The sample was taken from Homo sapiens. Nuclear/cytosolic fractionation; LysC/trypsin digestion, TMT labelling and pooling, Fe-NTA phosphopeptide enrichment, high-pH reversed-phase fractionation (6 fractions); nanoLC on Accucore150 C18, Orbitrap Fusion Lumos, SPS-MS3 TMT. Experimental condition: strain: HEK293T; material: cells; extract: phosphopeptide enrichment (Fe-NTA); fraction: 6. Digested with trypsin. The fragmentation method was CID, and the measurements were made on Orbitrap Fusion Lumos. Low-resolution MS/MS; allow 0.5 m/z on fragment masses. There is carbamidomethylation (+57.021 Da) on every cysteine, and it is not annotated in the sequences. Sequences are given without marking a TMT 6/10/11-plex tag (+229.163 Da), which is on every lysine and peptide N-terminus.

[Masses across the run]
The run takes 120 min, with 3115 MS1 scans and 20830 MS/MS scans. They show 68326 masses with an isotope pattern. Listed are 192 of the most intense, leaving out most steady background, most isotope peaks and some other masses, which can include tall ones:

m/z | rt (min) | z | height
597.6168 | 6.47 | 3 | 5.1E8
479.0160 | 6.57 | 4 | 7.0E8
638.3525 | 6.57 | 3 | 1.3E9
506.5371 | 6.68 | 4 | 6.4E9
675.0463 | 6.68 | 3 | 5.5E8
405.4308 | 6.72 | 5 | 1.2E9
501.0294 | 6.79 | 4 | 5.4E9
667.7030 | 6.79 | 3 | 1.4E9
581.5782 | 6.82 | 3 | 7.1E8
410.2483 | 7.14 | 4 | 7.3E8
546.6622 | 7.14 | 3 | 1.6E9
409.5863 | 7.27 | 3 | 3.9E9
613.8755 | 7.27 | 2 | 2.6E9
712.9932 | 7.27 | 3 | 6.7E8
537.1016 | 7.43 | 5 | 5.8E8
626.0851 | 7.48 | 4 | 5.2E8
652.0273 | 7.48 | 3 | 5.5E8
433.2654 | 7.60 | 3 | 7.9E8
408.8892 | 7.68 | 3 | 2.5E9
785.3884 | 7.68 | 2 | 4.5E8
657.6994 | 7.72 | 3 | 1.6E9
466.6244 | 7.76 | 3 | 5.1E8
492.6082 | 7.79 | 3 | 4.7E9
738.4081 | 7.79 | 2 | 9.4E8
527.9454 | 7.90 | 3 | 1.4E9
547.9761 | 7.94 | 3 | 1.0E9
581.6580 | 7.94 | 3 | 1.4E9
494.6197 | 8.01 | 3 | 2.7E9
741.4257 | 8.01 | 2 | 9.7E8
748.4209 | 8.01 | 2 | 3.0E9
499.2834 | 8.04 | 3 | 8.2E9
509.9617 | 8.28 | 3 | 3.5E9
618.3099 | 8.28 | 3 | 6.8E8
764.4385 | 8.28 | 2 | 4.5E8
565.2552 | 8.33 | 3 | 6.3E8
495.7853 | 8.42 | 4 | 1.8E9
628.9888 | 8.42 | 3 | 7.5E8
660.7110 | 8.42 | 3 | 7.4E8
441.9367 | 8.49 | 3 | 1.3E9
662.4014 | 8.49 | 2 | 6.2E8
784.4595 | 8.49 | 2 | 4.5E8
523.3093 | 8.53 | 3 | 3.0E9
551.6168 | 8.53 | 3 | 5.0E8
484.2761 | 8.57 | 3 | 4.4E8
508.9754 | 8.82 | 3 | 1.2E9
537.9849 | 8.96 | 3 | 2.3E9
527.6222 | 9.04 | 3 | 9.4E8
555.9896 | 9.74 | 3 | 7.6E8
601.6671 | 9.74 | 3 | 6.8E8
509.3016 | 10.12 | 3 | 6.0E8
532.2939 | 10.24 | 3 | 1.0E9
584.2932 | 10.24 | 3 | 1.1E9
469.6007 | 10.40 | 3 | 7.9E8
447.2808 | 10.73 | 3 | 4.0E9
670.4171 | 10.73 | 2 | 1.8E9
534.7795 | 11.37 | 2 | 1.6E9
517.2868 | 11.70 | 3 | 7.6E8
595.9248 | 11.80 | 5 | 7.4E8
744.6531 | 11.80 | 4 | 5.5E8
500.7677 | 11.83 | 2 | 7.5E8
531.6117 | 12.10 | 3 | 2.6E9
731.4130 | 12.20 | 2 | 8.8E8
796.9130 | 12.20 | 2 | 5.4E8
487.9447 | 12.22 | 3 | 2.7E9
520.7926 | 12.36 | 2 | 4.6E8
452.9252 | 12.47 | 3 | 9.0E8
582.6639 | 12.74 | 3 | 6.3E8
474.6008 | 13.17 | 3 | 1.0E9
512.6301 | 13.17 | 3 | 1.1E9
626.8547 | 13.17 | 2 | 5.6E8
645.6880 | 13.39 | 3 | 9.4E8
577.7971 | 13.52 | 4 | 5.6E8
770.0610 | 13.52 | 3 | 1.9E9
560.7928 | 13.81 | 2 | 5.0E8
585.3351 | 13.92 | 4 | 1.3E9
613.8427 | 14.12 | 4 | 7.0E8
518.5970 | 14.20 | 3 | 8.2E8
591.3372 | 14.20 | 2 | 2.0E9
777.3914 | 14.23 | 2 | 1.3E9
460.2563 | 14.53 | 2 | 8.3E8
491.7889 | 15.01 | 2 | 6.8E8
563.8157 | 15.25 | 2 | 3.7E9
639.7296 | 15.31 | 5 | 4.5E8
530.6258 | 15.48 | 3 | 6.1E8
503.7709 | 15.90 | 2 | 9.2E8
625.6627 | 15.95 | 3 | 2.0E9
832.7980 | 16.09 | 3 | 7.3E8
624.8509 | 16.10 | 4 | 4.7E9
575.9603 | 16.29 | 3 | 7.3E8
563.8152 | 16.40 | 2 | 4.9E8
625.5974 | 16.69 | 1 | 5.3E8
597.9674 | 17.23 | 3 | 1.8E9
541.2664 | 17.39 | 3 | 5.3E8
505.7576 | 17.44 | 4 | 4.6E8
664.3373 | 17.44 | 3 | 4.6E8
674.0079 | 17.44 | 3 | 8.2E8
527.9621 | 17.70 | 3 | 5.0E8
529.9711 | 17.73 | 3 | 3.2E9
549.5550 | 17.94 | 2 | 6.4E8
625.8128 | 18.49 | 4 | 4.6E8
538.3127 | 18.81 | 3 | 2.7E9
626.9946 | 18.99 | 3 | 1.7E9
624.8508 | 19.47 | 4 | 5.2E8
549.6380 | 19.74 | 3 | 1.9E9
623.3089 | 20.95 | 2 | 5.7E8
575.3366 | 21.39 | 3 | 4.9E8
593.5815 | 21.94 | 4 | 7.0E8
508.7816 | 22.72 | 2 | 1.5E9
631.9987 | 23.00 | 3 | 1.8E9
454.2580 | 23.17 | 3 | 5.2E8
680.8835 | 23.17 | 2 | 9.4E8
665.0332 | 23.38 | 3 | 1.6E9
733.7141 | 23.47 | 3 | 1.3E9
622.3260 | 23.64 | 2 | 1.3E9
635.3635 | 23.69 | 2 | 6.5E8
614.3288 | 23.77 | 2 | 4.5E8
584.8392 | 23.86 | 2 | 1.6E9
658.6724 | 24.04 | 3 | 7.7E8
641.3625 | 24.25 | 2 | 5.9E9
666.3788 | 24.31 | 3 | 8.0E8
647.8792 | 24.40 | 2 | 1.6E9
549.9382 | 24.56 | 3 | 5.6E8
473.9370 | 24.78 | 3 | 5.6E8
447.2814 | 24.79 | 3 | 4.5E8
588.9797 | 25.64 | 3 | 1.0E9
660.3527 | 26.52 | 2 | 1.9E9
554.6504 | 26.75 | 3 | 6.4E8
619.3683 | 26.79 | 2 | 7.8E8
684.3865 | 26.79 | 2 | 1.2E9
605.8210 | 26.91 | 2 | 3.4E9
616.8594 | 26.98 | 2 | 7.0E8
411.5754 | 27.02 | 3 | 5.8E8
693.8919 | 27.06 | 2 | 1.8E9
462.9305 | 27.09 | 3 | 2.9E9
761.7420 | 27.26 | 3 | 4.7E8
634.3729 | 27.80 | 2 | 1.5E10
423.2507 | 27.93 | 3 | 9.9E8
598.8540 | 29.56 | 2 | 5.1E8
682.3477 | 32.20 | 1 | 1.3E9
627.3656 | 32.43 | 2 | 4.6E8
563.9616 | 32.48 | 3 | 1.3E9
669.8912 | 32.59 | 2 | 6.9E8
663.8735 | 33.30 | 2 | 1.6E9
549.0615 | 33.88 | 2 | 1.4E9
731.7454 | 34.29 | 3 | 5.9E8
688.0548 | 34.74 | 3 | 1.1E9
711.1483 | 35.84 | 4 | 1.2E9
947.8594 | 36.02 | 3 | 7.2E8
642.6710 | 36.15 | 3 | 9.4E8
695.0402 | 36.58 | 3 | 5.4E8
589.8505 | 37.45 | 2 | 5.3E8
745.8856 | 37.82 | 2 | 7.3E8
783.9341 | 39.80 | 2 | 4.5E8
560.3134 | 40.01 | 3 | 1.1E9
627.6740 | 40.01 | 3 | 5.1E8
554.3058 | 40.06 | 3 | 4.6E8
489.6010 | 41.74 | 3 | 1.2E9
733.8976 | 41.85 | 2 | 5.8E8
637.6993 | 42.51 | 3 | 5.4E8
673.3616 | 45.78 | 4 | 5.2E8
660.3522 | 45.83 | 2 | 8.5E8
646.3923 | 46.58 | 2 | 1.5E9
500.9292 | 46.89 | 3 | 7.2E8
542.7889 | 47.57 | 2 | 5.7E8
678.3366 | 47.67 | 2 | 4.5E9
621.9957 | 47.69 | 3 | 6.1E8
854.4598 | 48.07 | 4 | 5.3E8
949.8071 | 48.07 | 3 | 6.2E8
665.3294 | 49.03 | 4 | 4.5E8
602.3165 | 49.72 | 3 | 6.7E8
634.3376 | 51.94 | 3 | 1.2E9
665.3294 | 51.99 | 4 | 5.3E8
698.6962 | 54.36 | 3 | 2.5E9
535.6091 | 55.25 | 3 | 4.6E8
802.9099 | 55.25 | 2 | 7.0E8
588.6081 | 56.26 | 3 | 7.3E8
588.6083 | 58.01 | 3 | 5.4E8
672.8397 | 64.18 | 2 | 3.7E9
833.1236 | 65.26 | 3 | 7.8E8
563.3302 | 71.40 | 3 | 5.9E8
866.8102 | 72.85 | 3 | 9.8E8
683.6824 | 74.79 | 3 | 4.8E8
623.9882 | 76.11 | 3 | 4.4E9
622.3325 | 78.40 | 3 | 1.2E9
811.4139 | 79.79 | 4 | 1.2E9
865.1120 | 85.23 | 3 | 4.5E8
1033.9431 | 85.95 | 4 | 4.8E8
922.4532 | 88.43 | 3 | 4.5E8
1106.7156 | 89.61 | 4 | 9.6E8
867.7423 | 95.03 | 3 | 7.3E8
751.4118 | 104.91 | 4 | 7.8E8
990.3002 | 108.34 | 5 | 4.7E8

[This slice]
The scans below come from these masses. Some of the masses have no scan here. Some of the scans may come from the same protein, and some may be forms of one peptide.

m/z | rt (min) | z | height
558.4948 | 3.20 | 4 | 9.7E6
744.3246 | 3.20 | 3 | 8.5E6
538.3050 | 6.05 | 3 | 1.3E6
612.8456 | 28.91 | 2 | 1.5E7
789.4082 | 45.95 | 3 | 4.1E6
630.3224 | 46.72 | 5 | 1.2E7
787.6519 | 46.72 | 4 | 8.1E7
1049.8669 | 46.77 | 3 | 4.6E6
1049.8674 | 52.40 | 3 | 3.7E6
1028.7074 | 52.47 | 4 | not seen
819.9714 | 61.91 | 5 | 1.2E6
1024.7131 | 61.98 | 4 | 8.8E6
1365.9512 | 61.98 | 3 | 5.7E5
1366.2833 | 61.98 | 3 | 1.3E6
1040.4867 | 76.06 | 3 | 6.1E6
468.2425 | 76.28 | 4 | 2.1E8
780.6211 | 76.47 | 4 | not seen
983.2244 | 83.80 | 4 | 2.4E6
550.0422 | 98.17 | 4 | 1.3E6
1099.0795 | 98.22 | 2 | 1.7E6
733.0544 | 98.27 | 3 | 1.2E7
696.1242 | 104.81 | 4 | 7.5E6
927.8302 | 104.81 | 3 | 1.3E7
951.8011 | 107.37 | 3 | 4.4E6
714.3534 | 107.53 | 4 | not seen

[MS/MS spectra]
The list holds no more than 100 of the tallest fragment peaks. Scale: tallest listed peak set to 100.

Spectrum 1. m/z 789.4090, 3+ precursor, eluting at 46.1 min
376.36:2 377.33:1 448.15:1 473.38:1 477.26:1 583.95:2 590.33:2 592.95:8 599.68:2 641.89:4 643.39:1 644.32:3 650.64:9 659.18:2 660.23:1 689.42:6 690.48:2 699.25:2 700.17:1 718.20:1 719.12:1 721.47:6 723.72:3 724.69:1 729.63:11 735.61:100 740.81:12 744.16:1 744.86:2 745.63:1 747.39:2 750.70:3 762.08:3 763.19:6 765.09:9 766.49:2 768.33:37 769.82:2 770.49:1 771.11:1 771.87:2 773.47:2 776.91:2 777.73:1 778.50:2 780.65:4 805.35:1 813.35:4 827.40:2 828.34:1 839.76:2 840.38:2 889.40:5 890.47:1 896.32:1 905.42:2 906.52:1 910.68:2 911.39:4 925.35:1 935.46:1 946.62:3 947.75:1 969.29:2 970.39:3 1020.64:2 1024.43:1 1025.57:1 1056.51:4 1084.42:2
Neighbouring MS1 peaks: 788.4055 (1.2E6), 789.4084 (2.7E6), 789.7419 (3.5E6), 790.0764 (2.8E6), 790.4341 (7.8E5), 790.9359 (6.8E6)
What each peak is: {"376.36": "y1 +K", "590.33": "y3 +LT", "641.89": "y9^2", "644.32": "b4", "721.47": "b11^2", "827.40": "y6-98", "592.95": "y9-98^2", "650.64": "y10-98^2", "946.62": "y16-98^2"}
Interpretation: M[Oxidation]APVPLDDSNRPAS[Phospho]LTK
Est. probability: 98%
From: Bcl-2-associated transcription factor 1 (BCLAF1, Q9NYF8)

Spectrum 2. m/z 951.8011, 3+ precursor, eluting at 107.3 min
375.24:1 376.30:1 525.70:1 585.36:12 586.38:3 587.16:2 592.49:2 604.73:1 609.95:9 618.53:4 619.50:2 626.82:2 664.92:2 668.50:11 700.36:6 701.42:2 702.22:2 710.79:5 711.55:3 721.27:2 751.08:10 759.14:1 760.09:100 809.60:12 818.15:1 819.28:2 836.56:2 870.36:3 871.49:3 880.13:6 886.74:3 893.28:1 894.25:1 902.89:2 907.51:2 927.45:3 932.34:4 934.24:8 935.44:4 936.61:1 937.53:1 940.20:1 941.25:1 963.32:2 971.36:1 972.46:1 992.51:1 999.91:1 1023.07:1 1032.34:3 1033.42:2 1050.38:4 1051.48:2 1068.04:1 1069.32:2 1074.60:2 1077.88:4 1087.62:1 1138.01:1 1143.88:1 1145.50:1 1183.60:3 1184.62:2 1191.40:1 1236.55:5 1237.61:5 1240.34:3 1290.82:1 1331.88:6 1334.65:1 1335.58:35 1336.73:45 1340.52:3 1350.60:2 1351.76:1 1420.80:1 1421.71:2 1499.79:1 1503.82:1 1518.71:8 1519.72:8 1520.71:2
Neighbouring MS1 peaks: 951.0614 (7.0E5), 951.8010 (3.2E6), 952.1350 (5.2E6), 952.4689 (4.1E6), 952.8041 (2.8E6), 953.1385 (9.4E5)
What each peak is: {"585.36": "y5", "700.36": "y6 +D", "870.36": "y8 +GL", "1183.60": "y11 +PDT", "592.49": "y11^2", "1350.60": "y12 +S[Phospho]", "1518.71": "y14 +PA", "760.09": "y14^2", "809.60": "y15^2 +V", "902.89": "y16^2 +W", "1050.38": "b7", "1236.55": "b8 +W", "1335.58": "b9 +V", "668.50": "b9^2", "751.08": "y14-18^2", "1519.72": "y15-98", "609.95": "b8-18^2", "586.38": "y5 iso1", "1051.48": "b7 iso1", "1184.62": "y11 iso1", "1237.61": "b8 iso1", "1351.76": "y12 iso1", "1520.71": "y15-98 iso1"}
Interpretation: FLQTEDSWVPAS[Phospho]PDTGLDPLTVR
Est. probability: 98%
From: Ribonuclease P protein subunit p25-like protein (RPP25L, Q8N5L8)

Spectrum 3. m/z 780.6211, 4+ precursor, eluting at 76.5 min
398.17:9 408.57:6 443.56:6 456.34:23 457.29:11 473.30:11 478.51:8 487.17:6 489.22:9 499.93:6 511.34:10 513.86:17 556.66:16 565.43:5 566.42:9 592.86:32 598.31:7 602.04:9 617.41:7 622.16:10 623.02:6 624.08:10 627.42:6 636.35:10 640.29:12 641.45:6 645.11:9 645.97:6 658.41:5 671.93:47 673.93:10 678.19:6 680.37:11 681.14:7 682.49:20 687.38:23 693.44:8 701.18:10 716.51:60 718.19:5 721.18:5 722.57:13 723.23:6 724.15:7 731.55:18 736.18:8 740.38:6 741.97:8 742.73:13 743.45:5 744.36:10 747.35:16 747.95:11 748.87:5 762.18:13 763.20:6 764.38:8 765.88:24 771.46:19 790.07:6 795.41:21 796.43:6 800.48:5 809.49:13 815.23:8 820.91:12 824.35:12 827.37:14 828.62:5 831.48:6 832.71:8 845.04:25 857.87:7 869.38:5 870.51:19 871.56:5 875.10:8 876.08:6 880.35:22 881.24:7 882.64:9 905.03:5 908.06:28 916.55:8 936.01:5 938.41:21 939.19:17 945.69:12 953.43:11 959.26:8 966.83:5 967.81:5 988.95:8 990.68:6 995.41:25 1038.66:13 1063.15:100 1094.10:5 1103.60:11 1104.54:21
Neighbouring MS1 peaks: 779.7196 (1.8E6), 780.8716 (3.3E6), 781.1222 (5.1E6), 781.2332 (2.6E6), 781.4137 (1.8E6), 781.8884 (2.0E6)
What each peak is: {"398.17": "y3 +LEH", "511.34": "y4 +L", "640.29": "y5 +E", "824.35": "y7 +AL", "953.43": "y8 +E", "809.49": "y16^2", "845.04": "y17^2 +A", "880.35": "y18^2 +A", "1038.66": "y22^2", "489.22": "b3 +STA", "744.36": "b6 +PSA", "795.41": "b17^2", "831.48": "y18-98^2", "716.51": "b15^2 or a6", "641.45": "y5 iso1"}
Interpretation: STAPSAAASASASAAASS[Phospho]PAGGGAEALELLEH
Est. probability: 95%
From: Transcription intermediary factor 1-beta (TRIM28, Q13263)

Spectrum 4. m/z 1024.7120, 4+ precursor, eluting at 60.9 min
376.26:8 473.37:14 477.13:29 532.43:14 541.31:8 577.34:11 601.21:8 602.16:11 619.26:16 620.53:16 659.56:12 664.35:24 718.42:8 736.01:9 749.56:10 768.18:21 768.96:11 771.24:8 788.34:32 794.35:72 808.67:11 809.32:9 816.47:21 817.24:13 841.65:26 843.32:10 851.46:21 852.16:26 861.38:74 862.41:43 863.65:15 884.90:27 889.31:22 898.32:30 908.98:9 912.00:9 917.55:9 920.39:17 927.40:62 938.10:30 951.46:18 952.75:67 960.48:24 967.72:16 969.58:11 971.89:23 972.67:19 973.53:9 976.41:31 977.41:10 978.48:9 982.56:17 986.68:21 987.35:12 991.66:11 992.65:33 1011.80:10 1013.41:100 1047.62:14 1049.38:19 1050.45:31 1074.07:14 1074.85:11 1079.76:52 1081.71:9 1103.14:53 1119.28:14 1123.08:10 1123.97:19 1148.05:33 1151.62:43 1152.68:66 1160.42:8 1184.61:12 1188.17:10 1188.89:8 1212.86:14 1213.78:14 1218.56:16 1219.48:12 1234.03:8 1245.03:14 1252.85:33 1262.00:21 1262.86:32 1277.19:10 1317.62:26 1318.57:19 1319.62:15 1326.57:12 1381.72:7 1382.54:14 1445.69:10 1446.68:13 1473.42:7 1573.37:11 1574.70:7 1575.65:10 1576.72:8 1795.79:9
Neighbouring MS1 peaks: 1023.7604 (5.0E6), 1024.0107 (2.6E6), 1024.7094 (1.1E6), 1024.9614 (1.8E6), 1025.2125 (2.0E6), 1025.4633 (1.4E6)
What each peak is: {"376.26": "y1 +K", "532.43": "y3 +GV", "619.26": "y4 +S", "718.42": "y5 +V", "952.75": "y7 +PH", "1081.71": "y8 +E", "1152.68": "y9 +A", "620.53": "y10^2 +S", "851.46": "y14^2", "908.98": "y15^2 +D", "1049.38": "y18^2 +GS[Phospho]G", "1123.08": "y19^2 +F", "1151.62": "y20^2 +G", "768.18": "y20^3", "1262.00": "y22^2 +GY", "841.65": "y22^3", "927.40": "y24^3 +QE", "861.38": "b7", "1218.56": "b10 +PME", "1317.62": "b11 +V", "1445.69": "b12 +Q", "1574.70": "b13 +E", "1074.07": "y19-98^2", "1212.86": "y22-98^2", "1277.19": "y23-98^2", "843.32": "b7-18", "1103.14": "b19-18^2", "1188.89": "b21-18^2", "1326.57": "y11 or y23^2", "862.41": "b7 iso1", "1219.48": "b10 iso1", "1318.57": "b11 iso1"}
Interpretation: QGSGSSQPMEVQEGYGFGS[Phospho]GDDPYSSAEPHVSGVK
Est. probability: 95%
From: Transcription intermediary factor 1-beta (TRIM28, Q13263)

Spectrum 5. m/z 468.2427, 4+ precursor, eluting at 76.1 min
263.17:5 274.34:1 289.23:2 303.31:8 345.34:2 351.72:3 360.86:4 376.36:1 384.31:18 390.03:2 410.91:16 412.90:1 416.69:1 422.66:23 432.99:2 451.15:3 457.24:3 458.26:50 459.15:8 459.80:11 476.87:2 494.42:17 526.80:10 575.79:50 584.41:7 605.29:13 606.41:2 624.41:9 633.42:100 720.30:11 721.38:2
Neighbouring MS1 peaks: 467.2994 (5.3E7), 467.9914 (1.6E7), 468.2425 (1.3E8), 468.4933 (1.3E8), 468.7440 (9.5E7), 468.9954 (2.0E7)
What each peak is: {"410.91": "y5^2", "494.42": "y6^2 +S[Phospho]", "575.79": "y7^2 +Y", "384.31": "y7^3", "633.42": "y8^2 +D", "422.66": "y8^3", "345.34": "b1 +D", "458.26": "b2 +L", "605.29": "b3 +F", "720.30": "b4 +D", "526.80": "y7-98^2", "584.41": "y8-98^2", "624.41": "y8-18^2", "459.15": "b2 iso1", "606.41": "b3 iso1", "721.38": "b4 iso1"}
Interpretation: DLFDYS[Phospho]PPLHK
Est. probability: 99%
From: Bcl-2-associated transcription factor 1 (BCLAF1, Q9NYF8)

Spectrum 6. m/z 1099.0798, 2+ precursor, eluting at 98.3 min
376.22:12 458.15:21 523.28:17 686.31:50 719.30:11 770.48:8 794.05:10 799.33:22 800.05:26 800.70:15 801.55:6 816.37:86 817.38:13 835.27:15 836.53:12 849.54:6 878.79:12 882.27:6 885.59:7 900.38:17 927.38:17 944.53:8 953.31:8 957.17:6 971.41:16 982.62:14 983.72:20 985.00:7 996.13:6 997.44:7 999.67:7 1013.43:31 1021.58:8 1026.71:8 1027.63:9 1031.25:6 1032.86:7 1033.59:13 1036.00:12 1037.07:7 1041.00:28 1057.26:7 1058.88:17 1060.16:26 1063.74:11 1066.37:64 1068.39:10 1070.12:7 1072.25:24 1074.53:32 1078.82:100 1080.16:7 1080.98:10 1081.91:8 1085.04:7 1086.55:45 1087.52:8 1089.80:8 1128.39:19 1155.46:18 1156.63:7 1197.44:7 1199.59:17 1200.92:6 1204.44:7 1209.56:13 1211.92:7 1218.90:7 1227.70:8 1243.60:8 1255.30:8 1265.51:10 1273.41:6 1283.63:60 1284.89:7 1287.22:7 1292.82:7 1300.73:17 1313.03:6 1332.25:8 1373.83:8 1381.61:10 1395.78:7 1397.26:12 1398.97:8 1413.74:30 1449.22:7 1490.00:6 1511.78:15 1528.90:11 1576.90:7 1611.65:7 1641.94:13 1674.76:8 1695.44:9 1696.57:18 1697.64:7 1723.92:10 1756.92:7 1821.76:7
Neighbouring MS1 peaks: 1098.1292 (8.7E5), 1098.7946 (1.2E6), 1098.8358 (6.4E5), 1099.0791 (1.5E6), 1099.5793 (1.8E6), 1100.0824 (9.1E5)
What each peak is: {"376.22": "y1 +K", "523.28": "y2 +F", "719.30": "y4 +PV", "816.37": "y5 +P", "944.53": "y6 +Q", "1511.78": "y11", "458.15": "b2 +LD", "686.31": "b4 +LD", "799.33": "b5 +L", "900.38": "b6 +T", "971.41": "b7 +A", "1086.55": "b8 +D", "1381.61": "b10 +S[Phospho]Q", "1674.76": "b13 +PPV", "1821.76": "b14 +F", "1013.43": "y7-98", "1128.39": "y8-98", "1209.56": "y8-17", "1199.59": "y9-98", "1300.73": "y10-98", "1413.74": "y11-98", "1641.94": "y13-98", "1756.92": "y14-98", "882.27": "b6-18", "1068.39": "b8-18", "1155.46": "b9-98", "1283.63": "b10-98", "1576.90": "b13-98", "1723.92": "b14-98", "1089.80": "precursor-18^2", "817.38": "y5 iso1", "1087.52": "b8 iso1", "1156.63": "b9-98 iso1"}
Interpretation: LDLDLTADS[Phospho]QPPVFK
Est. probability: 99%
From: Transcription intermediary factor 1-beta (TRIM28, Q13263)

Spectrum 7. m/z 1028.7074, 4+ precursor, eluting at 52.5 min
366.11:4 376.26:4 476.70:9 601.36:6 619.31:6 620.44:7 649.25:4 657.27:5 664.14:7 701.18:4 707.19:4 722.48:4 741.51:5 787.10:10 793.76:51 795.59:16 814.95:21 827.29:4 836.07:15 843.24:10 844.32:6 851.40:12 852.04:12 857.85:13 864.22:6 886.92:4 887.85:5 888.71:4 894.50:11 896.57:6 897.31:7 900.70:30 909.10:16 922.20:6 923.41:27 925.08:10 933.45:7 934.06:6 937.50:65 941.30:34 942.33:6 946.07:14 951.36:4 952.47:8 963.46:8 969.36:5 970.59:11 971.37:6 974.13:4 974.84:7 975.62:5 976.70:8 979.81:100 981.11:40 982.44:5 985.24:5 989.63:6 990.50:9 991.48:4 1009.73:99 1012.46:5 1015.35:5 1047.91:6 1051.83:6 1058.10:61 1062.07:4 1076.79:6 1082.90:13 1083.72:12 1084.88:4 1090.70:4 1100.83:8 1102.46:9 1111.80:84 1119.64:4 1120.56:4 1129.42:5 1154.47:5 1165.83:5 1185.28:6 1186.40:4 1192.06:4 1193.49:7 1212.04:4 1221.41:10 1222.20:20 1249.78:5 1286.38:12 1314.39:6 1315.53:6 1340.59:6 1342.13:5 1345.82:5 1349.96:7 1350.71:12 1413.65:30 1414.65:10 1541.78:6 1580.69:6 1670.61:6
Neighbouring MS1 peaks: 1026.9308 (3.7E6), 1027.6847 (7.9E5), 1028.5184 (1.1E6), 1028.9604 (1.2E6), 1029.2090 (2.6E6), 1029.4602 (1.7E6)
What each peak is: {"376.26": "y1 +K", "619.31": "y4 +SGV", "952.47": "y7 +PHV", "476.70": "y7^2", "793.76": "y13^2", "851.40": "y14^2 +D", "909.10": "y15^2 +D", "937.50": "y16^2 +G", "981.11": "y17^2 +S", "1009.73": "y18^2 +G", "1082.90": "y19^2 +F", "1111.80": "y20^2 +G", "1221.41": "y22^2 +GY", "814.95": "y22^3", "1286.38": "y23^2 +E", "857.85": "y23^3", "900.70": "y24^3 +Q", "1058.10": "y28^3", "1100.83": "y29^3 +Q", "941.30": "b7", "1314.39": "b10 +PM[Oxidation]E", "1413.65": "b11 +V", "1541.78": "b12 +Q", "1670.61": "b13 +E", "836.07": "b13^2", "946.07": "b15^2 +GY", "1047.91": "b17^2 +GF", "601.36": "y4-18", "1102.46": "y20-18^2", "923.41": "b7-18", "1315.53": "b11-98", "787.10": "b13-98^2", "942.33": "b7 iso1", "1414.65": "b11 iso1"}
Interpretation: QGSGS[Phospho]SQPM[Oxidation]EVQEGYGFGSGDDPYSSAEPHVSGVK
Est. probability: 45%
Other candidates: QGS[Phospho]GSSQPM[Oxidation]EVQEGYGFGSGDDPYSSAEPHVSGVK, 40%; QGSGSS[Phospho]QPM[Oxidation]EVQEGYGFGSGDDPYSSAEPHVSGVK, 15%
Same sequence; the site is what is uncertain.
From: Transcription intermediary factor 1-beta (TRIM28, Q13263)

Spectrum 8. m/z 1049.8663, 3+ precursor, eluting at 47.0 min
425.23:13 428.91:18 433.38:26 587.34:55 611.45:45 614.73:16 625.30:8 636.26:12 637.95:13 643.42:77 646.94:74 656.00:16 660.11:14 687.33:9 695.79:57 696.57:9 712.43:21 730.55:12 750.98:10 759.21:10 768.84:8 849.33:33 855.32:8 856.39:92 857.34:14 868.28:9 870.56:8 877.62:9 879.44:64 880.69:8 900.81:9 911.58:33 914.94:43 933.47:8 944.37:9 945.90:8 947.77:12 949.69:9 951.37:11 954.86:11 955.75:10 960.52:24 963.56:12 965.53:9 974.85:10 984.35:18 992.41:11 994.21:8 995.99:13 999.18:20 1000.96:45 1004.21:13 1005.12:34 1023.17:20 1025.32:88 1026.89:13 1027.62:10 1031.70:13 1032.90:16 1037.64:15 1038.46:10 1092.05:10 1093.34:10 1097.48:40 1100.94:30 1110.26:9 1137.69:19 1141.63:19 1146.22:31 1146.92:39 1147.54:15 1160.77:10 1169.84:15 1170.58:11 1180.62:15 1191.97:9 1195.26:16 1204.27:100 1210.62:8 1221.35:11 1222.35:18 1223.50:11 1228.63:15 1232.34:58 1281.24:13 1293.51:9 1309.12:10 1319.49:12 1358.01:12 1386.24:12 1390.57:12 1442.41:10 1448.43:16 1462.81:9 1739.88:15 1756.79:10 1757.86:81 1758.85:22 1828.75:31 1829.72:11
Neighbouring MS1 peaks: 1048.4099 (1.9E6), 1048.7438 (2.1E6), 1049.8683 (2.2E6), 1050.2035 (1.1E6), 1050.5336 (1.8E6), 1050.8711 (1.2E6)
What each peak is: {"433.38": "y2 +GK", "643.42": "y4 +PL", "1319.49": "y9", "1390.57": "y10 +A", "695.79": "y10^2", "960.52": "y15^2", "1004.21": "y16^2 +S", "1146.92": "y19^2 +GEV", "1281.24": "y22^2 +PGD", "587.34": "b1 +K", "856.39": "b4 +PGD", "428.91": "b4^2", "1141.63": "b7 +GEV", "1228.63": "b8 +S", "614.73": "b8^2", "1757.86": "b13", "879.44": "b13^2", "1828.75": "b14 +A", "914.94": "b14^2", "963.56": "b15^2 +P", "1100.94": "b17^2 +FQ", "1169.84": "b18^2 +H", "1358.01": "b21^2 +S[Phospho]PL", "625.30": "y4-18", "712.43": "y5-98", "849.33": "y6-98", "611.45": "y9-98^2", "646.94": "y10-98^2", "768.84": "y12-98^2", "1097.48": "y19-98^2", "1210.62": "b8-18", "1739.88": "b13-18", "870.56": "b13-18^2", "1092.05": "b17-18^2", "1160.77": "b18-18^2", "1309.12": "b21-98^2", "868.28": "y13^2 or b20^3", "911.58": "y15-98^2 or y14^2", "1204.27": "y20^2 or b19-98^2", "1232.34": "y21^2 or y22-98^2", "857.34": "b4 iso1", "1758.85": "b13 iso1", "1829.72": "b14 iso1"}
Interpretation: KPGDGEVSPSTEDAPFQHS[Phospho]PLGK
Est. probability: 99%
From: Germinal-center associated nuclear protein (MCM3AP, O60318)

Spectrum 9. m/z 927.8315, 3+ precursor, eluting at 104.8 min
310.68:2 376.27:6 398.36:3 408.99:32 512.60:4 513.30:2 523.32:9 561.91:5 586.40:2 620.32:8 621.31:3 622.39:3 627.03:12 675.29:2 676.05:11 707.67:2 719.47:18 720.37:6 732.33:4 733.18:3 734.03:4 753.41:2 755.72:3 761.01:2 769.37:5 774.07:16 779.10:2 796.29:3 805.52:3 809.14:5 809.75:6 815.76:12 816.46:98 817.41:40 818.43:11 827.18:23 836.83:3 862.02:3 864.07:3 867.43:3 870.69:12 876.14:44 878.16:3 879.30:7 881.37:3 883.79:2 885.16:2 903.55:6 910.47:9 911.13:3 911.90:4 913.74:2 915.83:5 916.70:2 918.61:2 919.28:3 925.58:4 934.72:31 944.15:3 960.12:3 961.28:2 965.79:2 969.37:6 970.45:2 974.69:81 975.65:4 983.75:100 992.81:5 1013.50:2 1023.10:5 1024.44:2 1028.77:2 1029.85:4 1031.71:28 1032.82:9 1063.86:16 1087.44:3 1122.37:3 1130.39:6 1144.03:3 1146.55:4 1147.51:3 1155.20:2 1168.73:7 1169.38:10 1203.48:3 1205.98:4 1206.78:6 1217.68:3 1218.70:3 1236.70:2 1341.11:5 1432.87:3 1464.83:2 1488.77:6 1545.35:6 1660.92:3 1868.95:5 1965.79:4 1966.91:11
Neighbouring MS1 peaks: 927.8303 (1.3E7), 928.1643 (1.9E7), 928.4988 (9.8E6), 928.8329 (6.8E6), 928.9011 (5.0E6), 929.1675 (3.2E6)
Relative to scan 6, the neutral mass is about 584.33 Da heavier. Recurring here: that scan's y1, y2, y4 and y5.
What each peak is: {"376.27": "y1 +K", "523.32": "y2 +F", "622.39": "y3 +V", "719.47": "y4 +P", "816.46": "y5 +P", "408.99": "y5^2", "1146.55": "y8 +DSQ", "561.91": "b7^2", "676.05": "b9^2 +LD", "732.33": "b10^2 +L", "876.14": "b13^2 +TAD", "983.75": "b15^2 +SQ", "398.36": "b2-98", "627.03": "b9-98^2", "734.03": "b11-98^2", "769.37": "b12-98^2", "827.18": "b13-98^2", "870.69": "b14-98^2", "910.47": "b14-18^2", "934.72": "b15-98^2", "974.69": "b15-18^2", "774.07": "y12^2 or b11-18^2", "1031.71": "y7 or b17-98^2", "817.41": "y5 iso1", "1147.51": "y8 iso1"}
Interpretation: VS[Phospho]LERLDLDLTADSQPPVFK
Est. probability: 99%
From: Transcription intermediary factor 1-beta (TRIM28, Q13263)

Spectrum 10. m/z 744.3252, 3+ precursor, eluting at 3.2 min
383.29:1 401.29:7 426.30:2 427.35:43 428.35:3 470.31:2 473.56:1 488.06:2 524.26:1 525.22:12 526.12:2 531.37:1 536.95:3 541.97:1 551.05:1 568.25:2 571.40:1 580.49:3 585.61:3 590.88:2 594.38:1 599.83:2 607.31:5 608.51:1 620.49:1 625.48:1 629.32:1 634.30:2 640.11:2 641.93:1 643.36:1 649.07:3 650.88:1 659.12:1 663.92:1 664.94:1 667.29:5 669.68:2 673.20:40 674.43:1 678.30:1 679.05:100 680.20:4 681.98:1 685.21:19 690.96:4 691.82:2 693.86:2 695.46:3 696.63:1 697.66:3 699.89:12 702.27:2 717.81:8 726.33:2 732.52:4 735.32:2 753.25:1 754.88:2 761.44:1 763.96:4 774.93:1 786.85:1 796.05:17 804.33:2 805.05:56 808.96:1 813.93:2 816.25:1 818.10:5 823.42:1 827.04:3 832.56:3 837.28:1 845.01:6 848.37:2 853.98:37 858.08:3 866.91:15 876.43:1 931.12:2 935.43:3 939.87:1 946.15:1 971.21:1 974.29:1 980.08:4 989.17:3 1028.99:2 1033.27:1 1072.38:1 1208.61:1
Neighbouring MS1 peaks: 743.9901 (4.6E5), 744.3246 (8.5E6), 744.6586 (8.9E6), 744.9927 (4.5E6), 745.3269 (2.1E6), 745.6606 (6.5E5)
What each peak is: {"401.29": "y3 +PER", "853.98": "y14^2", "525.22": "b2 +NT[Phospho]", "699.89": "b10^2", "763.96": "b11^2 +Q", "832.56": "b12^2 +H", "1028.99": "b15^2 +S[Phospho]PE", "607.31": "y5-98", "735.32": "y6-98", "580.49": "y10-98^2", "649.07": "y11-98^2", "427.35": "b2-98", "866.91": "b13-98^2", "980.08": "b15-98^2", "805.05": "y14-98^2 or y13^2", "428.35": "b2-98 iso1", "526.12": "b2 iso1", "608.51": "y5-98 iso1"}
Interpretation: NT[Phospho]PSQHSHSIQHS[Phospho]PER
Est. probability: 95%
From: Bcl-2-associated transcription factor 1 (BCLAF1, Q9NYF8)

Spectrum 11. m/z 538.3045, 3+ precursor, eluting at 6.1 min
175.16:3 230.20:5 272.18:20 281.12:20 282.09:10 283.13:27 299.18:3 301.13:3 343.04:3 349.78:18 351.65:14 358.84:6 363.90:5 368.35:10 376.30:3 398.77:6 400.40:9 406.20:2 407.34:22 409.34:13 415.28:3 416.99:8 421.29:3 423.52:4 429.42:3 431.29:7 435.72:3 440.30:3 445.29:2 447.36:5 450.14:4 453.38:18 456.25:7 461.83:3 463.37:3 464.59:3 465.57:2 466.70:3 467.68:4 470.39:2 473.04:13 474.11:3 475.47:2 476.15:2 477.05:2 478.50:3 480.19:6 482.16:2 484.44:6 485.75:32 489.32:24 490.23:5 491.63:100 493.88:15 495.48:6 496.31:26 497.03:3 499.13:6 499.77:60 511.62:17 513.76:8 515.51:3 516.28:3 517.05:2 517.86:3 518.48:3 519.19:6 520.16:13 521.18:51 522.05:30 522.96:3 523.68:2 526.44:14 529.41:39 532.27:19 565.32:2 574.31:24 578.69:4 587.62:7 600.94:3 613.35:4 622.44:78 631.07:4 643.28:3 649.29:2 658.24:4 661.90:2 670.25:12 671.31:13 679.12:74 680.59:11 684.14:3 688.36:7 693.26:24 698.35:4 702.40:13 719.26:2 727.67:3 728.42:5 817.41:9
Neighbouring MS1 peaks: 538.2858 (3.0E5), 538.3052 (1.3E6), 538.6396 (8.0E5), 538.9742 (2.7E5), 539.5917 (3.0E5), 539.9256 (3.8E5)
What each peak is: {"175.16": "y1 +R", "272.18": "y2 +P", "513.76": "y6^2", "702.40": "b2 +KD", "351.65": "b2^2", "817.41": "b3 +D", "409.34": "b3^2", "349.78": "y4-98^2", "407.34": "y5-98^2", "622.44": "b5-98^2", "671.31": "b5^2 or b6-98^2"}
Interpretation: KDDKS[Phospho]PR
Est. probability: 95%
From: E3 ubiquitin-protein ligase ZFP91 (ZFP91, Q96JP5)

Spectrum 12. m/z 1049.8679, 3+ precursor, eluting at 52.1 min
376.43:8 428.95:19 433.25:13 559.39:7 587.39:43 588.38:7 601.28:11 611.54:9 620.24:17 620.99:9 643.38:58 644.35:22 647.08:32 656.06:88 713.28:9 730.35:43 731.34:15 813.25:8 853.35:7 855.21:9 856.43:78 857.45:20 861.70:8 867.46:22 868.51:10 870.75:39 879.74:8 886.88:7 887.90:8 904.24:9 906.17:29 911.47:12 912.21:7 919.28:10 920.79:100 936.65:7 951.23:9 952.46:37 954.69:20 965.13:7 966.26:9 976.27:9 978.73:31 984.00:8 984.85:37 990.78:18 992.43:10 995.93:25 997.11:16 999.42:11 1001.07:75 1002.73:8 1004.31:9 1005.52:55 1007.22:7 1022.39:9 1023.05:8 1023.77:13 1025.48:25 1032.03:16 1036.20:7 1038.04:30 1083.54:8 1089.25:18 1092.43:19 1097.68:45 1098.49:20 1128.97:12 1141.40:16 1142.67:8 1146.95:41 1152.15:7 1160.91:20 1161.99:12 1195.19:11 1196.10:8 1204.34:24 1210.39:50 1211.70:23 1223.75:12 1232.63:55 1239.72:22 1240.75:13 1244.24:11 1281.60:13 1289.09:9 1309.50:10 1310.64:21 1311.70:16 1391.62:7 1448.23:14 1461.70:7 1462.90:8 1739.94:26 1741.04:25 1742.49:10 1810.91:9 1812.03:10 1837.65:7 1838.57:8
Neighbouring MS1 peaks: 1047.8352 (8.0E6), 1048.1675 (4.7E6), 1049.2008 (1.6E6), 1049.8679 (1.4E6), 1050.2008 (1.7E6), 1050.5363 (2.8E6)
Same precursor as scan 8, but 5 min later. A modification may sit on another residue here, which would move the fragments between the two sites. Shared peaks include scan 8's b1, b4, b4^2, y2, y4 and y19^2.
What each peak is: {"376.43": "y1 +K", "433.25": "y2 +G", "643.38": "y4 +PL", "730.35": "y5 +S", "867.46": "y6 +H", "1142.67": "y8 +FQ", "1239.72": "y9 +P", "1310.64": "y10 +A", "656.06": "y10^2", "920.79": "y15^2", "1146.95": "y19^2", "1232.63": "y21^2 +GD", "587.39": "b1 +K", "856.43": "b4 +PGD", "428.95": "b4^2", "1837.65": "b13", "1097.68": "y19-98^2", "1195.19": "y20-18^2", "1025.48": "b6-17", "813.25": "b12-98^2", "1739.94": "b13-98", "870.75": "b13-98^2", "1810.91": "b14-98", "1244.24": "b19-18^2", "559.39": "a1", "906.17": "b14-98^2 or b21^3", "954.69": "b15-98^2 or b14^2", "1004.31": "y16^2 or y17-98^2", "1141.40": "b17^2 or b7", "1204.34": "y20^2 or b19-98^2", "588.38": "b1 iso1", "644.35": "y4 iso1", "731.34": "y5 iso1", "857.45": "b4 iso1", "868.51": "y6 iso1", "1240.75": "y9 iso1", "1311.70": "y10 iso1", "1741.04": "b13-98 iso1", "1812.03": "b14-98 iso1", "1838.57": "b13 iso1"}
Interpretation: KPGDGEVS[Phospho]PSTEDAPFQHSPLGK
Est. probability: 60%
Other candidates: KPGDGEVSPS[Phospho]TEDAPFQHSPLGK, 20%; KPGDGEVSPST[Phospho]EDAPFQHSPLGK, 20%
Same sequence; the site is what is uncertain.
From: Germinal-center associated nuclear protein (MCM3AP, O60318)

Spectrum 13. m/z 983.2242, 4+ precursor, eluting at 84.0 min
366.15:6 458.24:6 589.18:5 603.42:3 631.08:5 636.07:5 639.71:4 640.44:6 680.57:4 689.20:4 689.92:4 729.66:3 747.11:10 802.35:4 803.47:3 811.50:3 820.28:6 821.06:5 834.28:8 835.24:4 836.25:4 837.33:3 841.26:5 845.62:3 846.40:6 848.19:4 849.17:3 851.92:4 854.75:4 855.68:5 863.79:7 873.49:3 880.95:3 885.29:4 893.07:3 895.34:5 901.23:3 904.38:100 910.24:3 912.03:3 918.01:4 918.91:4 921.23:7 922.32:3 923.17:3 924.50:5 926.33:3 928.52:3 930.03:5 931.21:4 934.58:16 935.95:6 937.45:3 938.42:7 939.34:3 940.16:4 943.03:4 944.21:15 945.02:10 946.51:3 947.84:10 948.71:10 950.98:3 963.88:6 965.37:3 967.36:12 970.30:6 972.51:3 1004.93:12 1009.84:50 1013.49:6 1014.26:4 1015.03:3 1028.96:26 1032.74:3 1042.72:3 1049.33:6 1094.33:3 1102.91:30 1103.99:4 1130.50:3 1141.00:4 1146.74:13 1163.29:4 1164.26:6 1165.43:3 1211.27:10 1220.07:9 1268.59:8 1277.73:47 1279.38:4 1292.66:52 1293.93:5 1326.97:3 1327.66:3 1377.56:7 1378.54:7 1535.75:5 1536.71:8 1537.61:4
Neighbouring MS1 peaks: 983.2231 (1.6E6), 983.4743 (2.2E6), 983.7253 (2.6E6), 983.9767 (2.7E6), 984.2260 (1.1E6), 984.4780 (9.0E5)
What each peak is: {"1009.84": "y15^2", "1102.91": "y16^2 +W", "1220.07": "y18^2 +M[Oxidation]S", "458.24": "b2 +VE", "589.18": "b3 +M", "747.11": "b5 +GT", "834.28": "b6 +S", "921.23": "b7 +S", "1049.33": "b8 +Q", "1163.29": "b9 +N", "1377.56": "b11 +DV", "1211.27": "y18-17^2", "947.84": "b15-18^2", "904.38": "y13^2 or y14-98^2", "1004.93": "b16-18^2 or b16-17^2", "1268.59": "y19-17^2 or y19-18^2", "835.24": "b6 iso1", "922.32": "b7 iso1", "1378.54": "b11 iso1"}
Interpretation: VEMGTSSQNDVDM[Oxidation]SWIPQETLNQINKAS[Phospho]PR
Est. probability: 85%
Other candidates: VEMGTSSQNDVDM[Oxidation]SWIPQET[Phospho]LNQINKASPR, 10%
Same sequence; the site is what is uncertain.
From: Translocon-associated protein subunit alpha (SSR1, P43307)

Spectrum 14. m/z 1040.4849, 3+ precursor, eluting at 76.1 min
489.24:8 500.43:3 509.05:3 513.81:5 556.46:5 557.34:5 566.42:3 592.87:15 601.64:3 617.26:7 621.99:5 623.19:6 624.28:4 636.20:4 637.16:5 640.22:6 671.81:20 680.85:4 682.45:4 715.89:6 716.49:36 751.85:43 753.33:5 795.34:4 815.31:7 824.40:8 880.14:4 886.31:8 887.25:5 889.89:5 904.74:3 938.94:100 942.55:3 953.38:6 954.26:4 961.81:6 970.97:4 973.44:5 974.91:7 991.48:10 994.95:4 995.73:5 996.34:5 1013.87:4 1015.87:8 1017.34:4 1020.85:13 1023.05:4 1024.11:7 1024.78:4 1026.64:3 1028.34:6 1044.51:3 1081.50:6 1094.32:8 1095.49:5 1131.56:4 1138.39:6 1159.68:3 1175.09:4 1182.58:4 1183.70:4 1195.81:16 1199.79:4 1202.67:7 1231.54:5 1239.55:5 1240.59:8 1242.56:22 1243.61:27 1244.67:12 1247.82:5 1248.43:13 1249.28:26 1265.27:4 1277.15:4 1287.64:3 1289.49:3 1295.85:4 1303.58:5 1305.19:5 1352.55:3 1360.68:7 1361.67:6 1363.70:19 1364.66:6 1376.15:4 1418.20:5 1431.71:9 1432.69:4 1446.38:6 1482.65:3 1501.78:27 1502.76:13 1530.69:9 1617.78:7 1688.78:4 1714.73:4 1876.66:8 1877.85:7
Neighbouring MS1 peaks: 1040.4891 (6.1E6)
The same neutral mass as scan 3, at another charge and at about the same time. The peaks in common include scan 3's b3, y5 and y7.
What each peak is: {"640.22": "y5", "753.33": "y6 +L", "824.40": "y7 +A", "1081.50": "y10 +GAE", "1363.70": "y14", "1530.69": "y15 +S[Phospho]", "1617.78": "y16 +S", "1688.78": "y17 +A", "994.95": "y21^2", "489.24": "b3 +STA", "973.44": "b9", "1044.51": "b10 +A", "1131.56": "b11 +S", "1202.67": "b12 +A", "1360.68": "b14 +SA", "1431.71": "b15 +A", "751.85": "b16^2 +A", "991.48": "b21^2", "1240.59": "b27^2", "1418.20": "b30^2 +ELL", "1482.65": "b31^2 +E", "942.55": "b21-98^2", "970.97": "b22-98^2", "716.49": "b15^2 or a6", "1364.66": "y14 iso1"}
Interpretation: STAPSAAASASASAAASS[Phospho]PAGGGAEALELLEH
Est. probability: 90%
From: Transcription intermediary factor 1-beta (TRIM28, Q13263)

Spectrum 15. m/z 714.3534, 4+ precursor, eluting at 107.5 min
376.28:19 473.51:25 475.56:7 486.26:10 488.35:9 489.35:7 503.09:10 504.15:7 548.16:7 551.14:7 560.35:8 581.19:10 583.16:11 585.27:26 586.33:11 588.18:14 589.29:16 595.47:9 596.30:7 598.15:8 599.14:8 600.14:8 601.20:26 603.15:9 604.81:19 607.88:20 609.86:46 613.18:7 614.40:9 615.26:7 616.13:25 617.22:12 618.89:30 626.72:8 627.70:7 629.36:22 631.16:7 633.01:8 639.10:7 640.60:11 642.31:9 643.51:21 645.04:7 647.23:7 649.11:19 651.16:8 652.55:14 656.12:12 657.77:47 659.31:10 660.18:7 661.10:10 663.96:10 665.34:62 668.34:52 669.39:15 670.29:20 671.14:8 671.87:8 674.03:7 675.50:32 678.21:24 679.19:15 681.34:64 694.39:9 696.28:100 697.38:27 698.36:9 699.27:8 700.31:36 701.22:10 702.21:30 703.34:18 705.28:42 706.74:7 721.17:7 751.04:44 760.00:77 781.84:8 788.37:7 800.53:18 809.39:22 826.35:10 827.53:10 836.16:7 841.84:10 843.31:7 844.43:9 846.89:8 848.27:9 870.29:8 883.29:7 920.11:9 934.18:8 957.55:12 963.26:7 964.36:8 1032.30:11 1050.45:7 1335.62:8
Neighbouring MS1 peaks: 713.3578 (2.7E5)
What each peak is: {"488.35": "y4", "585.27": "y5 +P", "700.31": "y6 +D", "675.50": "y12^2", "760.00": "y14^2 +PA", "809.39": "y15^2 +V", "1050.45": "b7", "618.89": "b8^2 +W", "1335.62": "b9 +V", "668.34": "b9^2", "751.04": "y14-18^2", "586.33": "y5 iso1", "701.22": "y6 iso1"}
Interpretation: FLQTEDSWVPAS[Phospho]PDTGLDPLTVR isolated at M+1
Est. probability: 75%
Other candidates: FLQTEDSWVPASPDT[Phospho]GLDPLTVR isolated at M+1, 20%
Same sequence; the site is what is uncertain.
From: Ribonuclease P protein subunit p25-like protein (RPP25L, Q8N5L8)

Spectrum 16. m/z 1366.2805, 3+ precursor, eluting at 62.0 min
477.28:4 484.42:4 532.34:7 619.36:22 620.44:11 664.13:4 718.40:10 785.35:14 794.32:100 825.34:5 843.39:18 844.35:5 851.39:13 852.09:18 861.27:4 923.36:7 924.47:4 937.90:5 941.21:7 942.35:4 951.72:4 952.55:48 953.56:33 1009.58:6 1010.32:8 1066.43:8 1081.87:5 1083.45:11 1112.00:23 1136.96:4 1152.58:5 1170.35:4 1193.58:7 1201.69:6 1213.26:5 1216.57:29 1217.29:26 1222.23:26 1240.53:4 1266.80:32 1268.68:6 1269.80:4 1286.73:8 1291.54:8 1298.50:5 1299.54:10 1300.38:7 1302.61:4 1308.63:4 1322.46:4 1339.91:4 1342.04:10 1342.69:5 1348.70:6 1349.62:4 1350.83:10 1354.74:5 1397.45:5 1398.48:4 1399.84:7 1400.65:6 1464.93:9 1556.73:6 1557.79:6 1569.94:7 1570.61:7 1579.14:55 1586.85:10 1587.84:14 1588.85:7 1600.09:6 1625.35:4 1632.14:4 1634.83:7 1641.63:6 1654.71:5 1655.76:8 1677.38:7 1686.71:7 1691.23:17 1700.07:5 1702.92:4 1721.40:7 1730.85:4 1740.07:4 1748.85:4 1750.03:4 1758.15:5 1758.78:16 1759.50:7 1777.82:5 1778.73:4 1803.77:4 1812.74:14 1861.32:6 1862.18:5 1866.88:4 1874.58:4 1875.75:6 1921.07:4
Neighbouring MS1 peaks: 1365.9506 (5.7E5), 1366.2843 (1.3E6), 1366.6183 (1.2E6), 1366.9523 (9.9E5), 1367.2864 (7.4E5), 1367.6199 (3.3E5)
What each peak is: {"532.34": "y3 +GVK", "619.36": "y4 +S", "718.40": "y5 +V", "952.55": "y7 +PH", "1586.85": "y13", "794.32": "y13^2", "851.39": "y14^2 +D", "1009.58": "y18^2", "1083.45": "y19^2 +F", "1399.84": "y25^2", "1298.50": "b10", "1397.45": "b11 +V", "1654.71": "b13 +QE", "1748.85": "y32-98^2", "843.39": "b7-98", "923.36": "b7-18", "1299.54": "b11-98", "1556.73": "b13-98", "785.35": "a6", "1112.00": "b19^2 or y20^2", "620.44": "y4 iso1", "844.35": "b7-98 iso1", "924.47": "b7-18 iso1", "953.56": "y7 iso1", "1300.38": "b11-98 iso1", "1398.48": "b11 iso1", "1557.79": "b13-98 iso1"}
Interpretation: QGSGS[Phospho]SQPMEVQEGYGFGSGDDPYSSAEPHVSGVK isolated at M+1
Est. probability: 45%
Other candidates: QGS[Phospho]GSSQPMEVQEGYGFGSGDDPYSSAEPHVSGVK isolated at M+1, 25%; QGSGSS[Phospho]QPMEVQEGYGFGSGDDPYSSAEPHVSGVK isolated at M+1, 15%; QGS[Phospho]GSSQPMEVQ[Deamidated]EGYGFGSGDDPYSSAEPHVSGVK, 10%
From: Transcription intermediary factor 1-beta (TRIM28, Q13263)

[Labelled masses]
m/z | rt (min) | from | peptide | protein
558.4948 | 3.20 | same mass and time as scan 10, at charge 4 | NT[Phospho]PSQHSHSIQHS[Phospho]PER | BCLAF1
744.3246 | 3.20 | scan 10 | NT[Phospho]PSQHSHSIQHS[Phospho]PER | BCLAF1
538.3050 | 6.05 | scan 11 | KDDKS[Phospho]PR | ZFP91
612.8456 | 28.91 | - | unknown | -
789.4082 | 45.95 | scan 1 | M[Oxidation]APVPLDDSNRPAS[Phospho]LTK | BCLAF1
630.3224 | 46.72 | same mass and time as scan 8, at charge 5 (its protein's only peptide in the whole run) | KPGDGEVSPSTEDAPFQHS[Phospho]PLGK | MCM3AP (rests on one peptide)
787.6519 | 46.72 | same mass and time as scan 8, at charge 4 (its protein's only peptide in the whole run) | KPGDGEVSPSTEDAPFQHS[Phospho]PLGK | MCM3AP (rests on one peptide)
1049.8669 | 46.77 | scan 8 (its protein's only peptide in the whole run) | KPGDGEVSPSTEDAPFQHS[Phospho]PLGK | MCM3AP (rests on one peptide)
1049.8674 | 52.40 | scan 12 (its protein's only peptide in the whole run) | KPGDGEVS[Phospho]PSTEDAPFQHSPLGK (site uncertain) | MCM3AP (rests on one peptide)
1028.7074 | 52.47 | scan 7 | QGSGS[Phospho]SQPM[Oxidation]EVQEGYGFGSGDDPYSSAEPHVSGVK (site uncertain) | TRIM28
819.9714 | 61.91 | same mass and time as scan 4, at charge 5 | QGSGSSQPMEVQEGYGFGS[Phospho]GDDPYSSAEPHVSGVK | TRIM28
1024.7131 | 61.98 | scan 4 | QGSGSSQPMEVQEGYGFGS[Phospho]GDDPYSSAEPHVSGVK | TRIM28
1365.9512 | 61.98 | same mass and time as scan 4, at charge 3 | QGSGSSQPMEVQEGYGFGS[Phospho]GDDPYSSAEPHVSGVK | TRIM28
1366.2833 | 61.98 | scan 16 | QGSGS[Phospho]SQPMEVQEGYGFGSGDDPYSSAEPHVSGVK isolated at M+1 (modification uncertain) | TRIM28
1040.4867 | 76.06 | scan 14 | STAPSAAASASASAAASS[Phospho]PAGGGAEALELLEH | TRIM28
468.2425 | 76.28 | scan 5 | DLFDYS[Phospho]PPLHK | BCLAF1
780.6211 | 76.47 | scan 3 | STAPSAAASASASAAASS[Phospho]PAGGGAEALELLEH | TRIM28
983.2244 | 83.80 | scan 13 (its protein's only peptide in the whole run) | VEMGTSSQNDVDM[Oxidation]SWIPQETLNQINKAS[Phospho]PR (site uncertain) | SSR1 (rests on one peptide)
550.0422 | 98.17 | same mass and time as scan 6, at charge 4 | LDLDLTADS[Phospho]QPPVFK | TRIM28
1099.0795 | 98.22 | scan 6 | LDLDLTADS[Phospho]QPPVFK | TRIM28
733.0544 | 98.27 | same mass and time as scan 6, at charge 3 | LDLDLTADS[Phospho]QPPVFK | TRIM28
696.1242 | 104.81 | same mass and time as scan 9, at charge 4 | VS[Phospho]LERLDLDLTADSQPPVFK | TRIM28
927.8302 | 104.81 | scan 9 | VS[Phospho]LERLDLDLTADSQPPVFK | TRIM28
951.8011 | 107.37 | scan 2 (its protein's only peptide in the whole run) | FLQTEDSWVPAS[Phospho]PDTGLDPLTVR | RPP25L (rests on one peptide)
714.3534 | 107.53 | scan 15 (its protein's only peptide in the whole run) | FLQTEDSWVPAS[Phospho]PDTGLDPLTVR isolated at M+1 (site uncertain) | RPP25L (rests on one peptide)

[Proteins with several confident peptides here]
- Scans 1, 5 and 10: 3 peptides of Bcl-2-associated transcription factor 1 (BCLAF1, Q9NYF8). These scans cover residues 256-271, 507-517 and 551-567 of its 920 residues.
- Scans 3, 4, 6, 7, 9, 14 and 16: 4 peptides of Transcription intermediary factor 1-beta (TRIM28, Q13263). These scans cover residues 33-64, 435-469 and 488-507 of its 835 residues.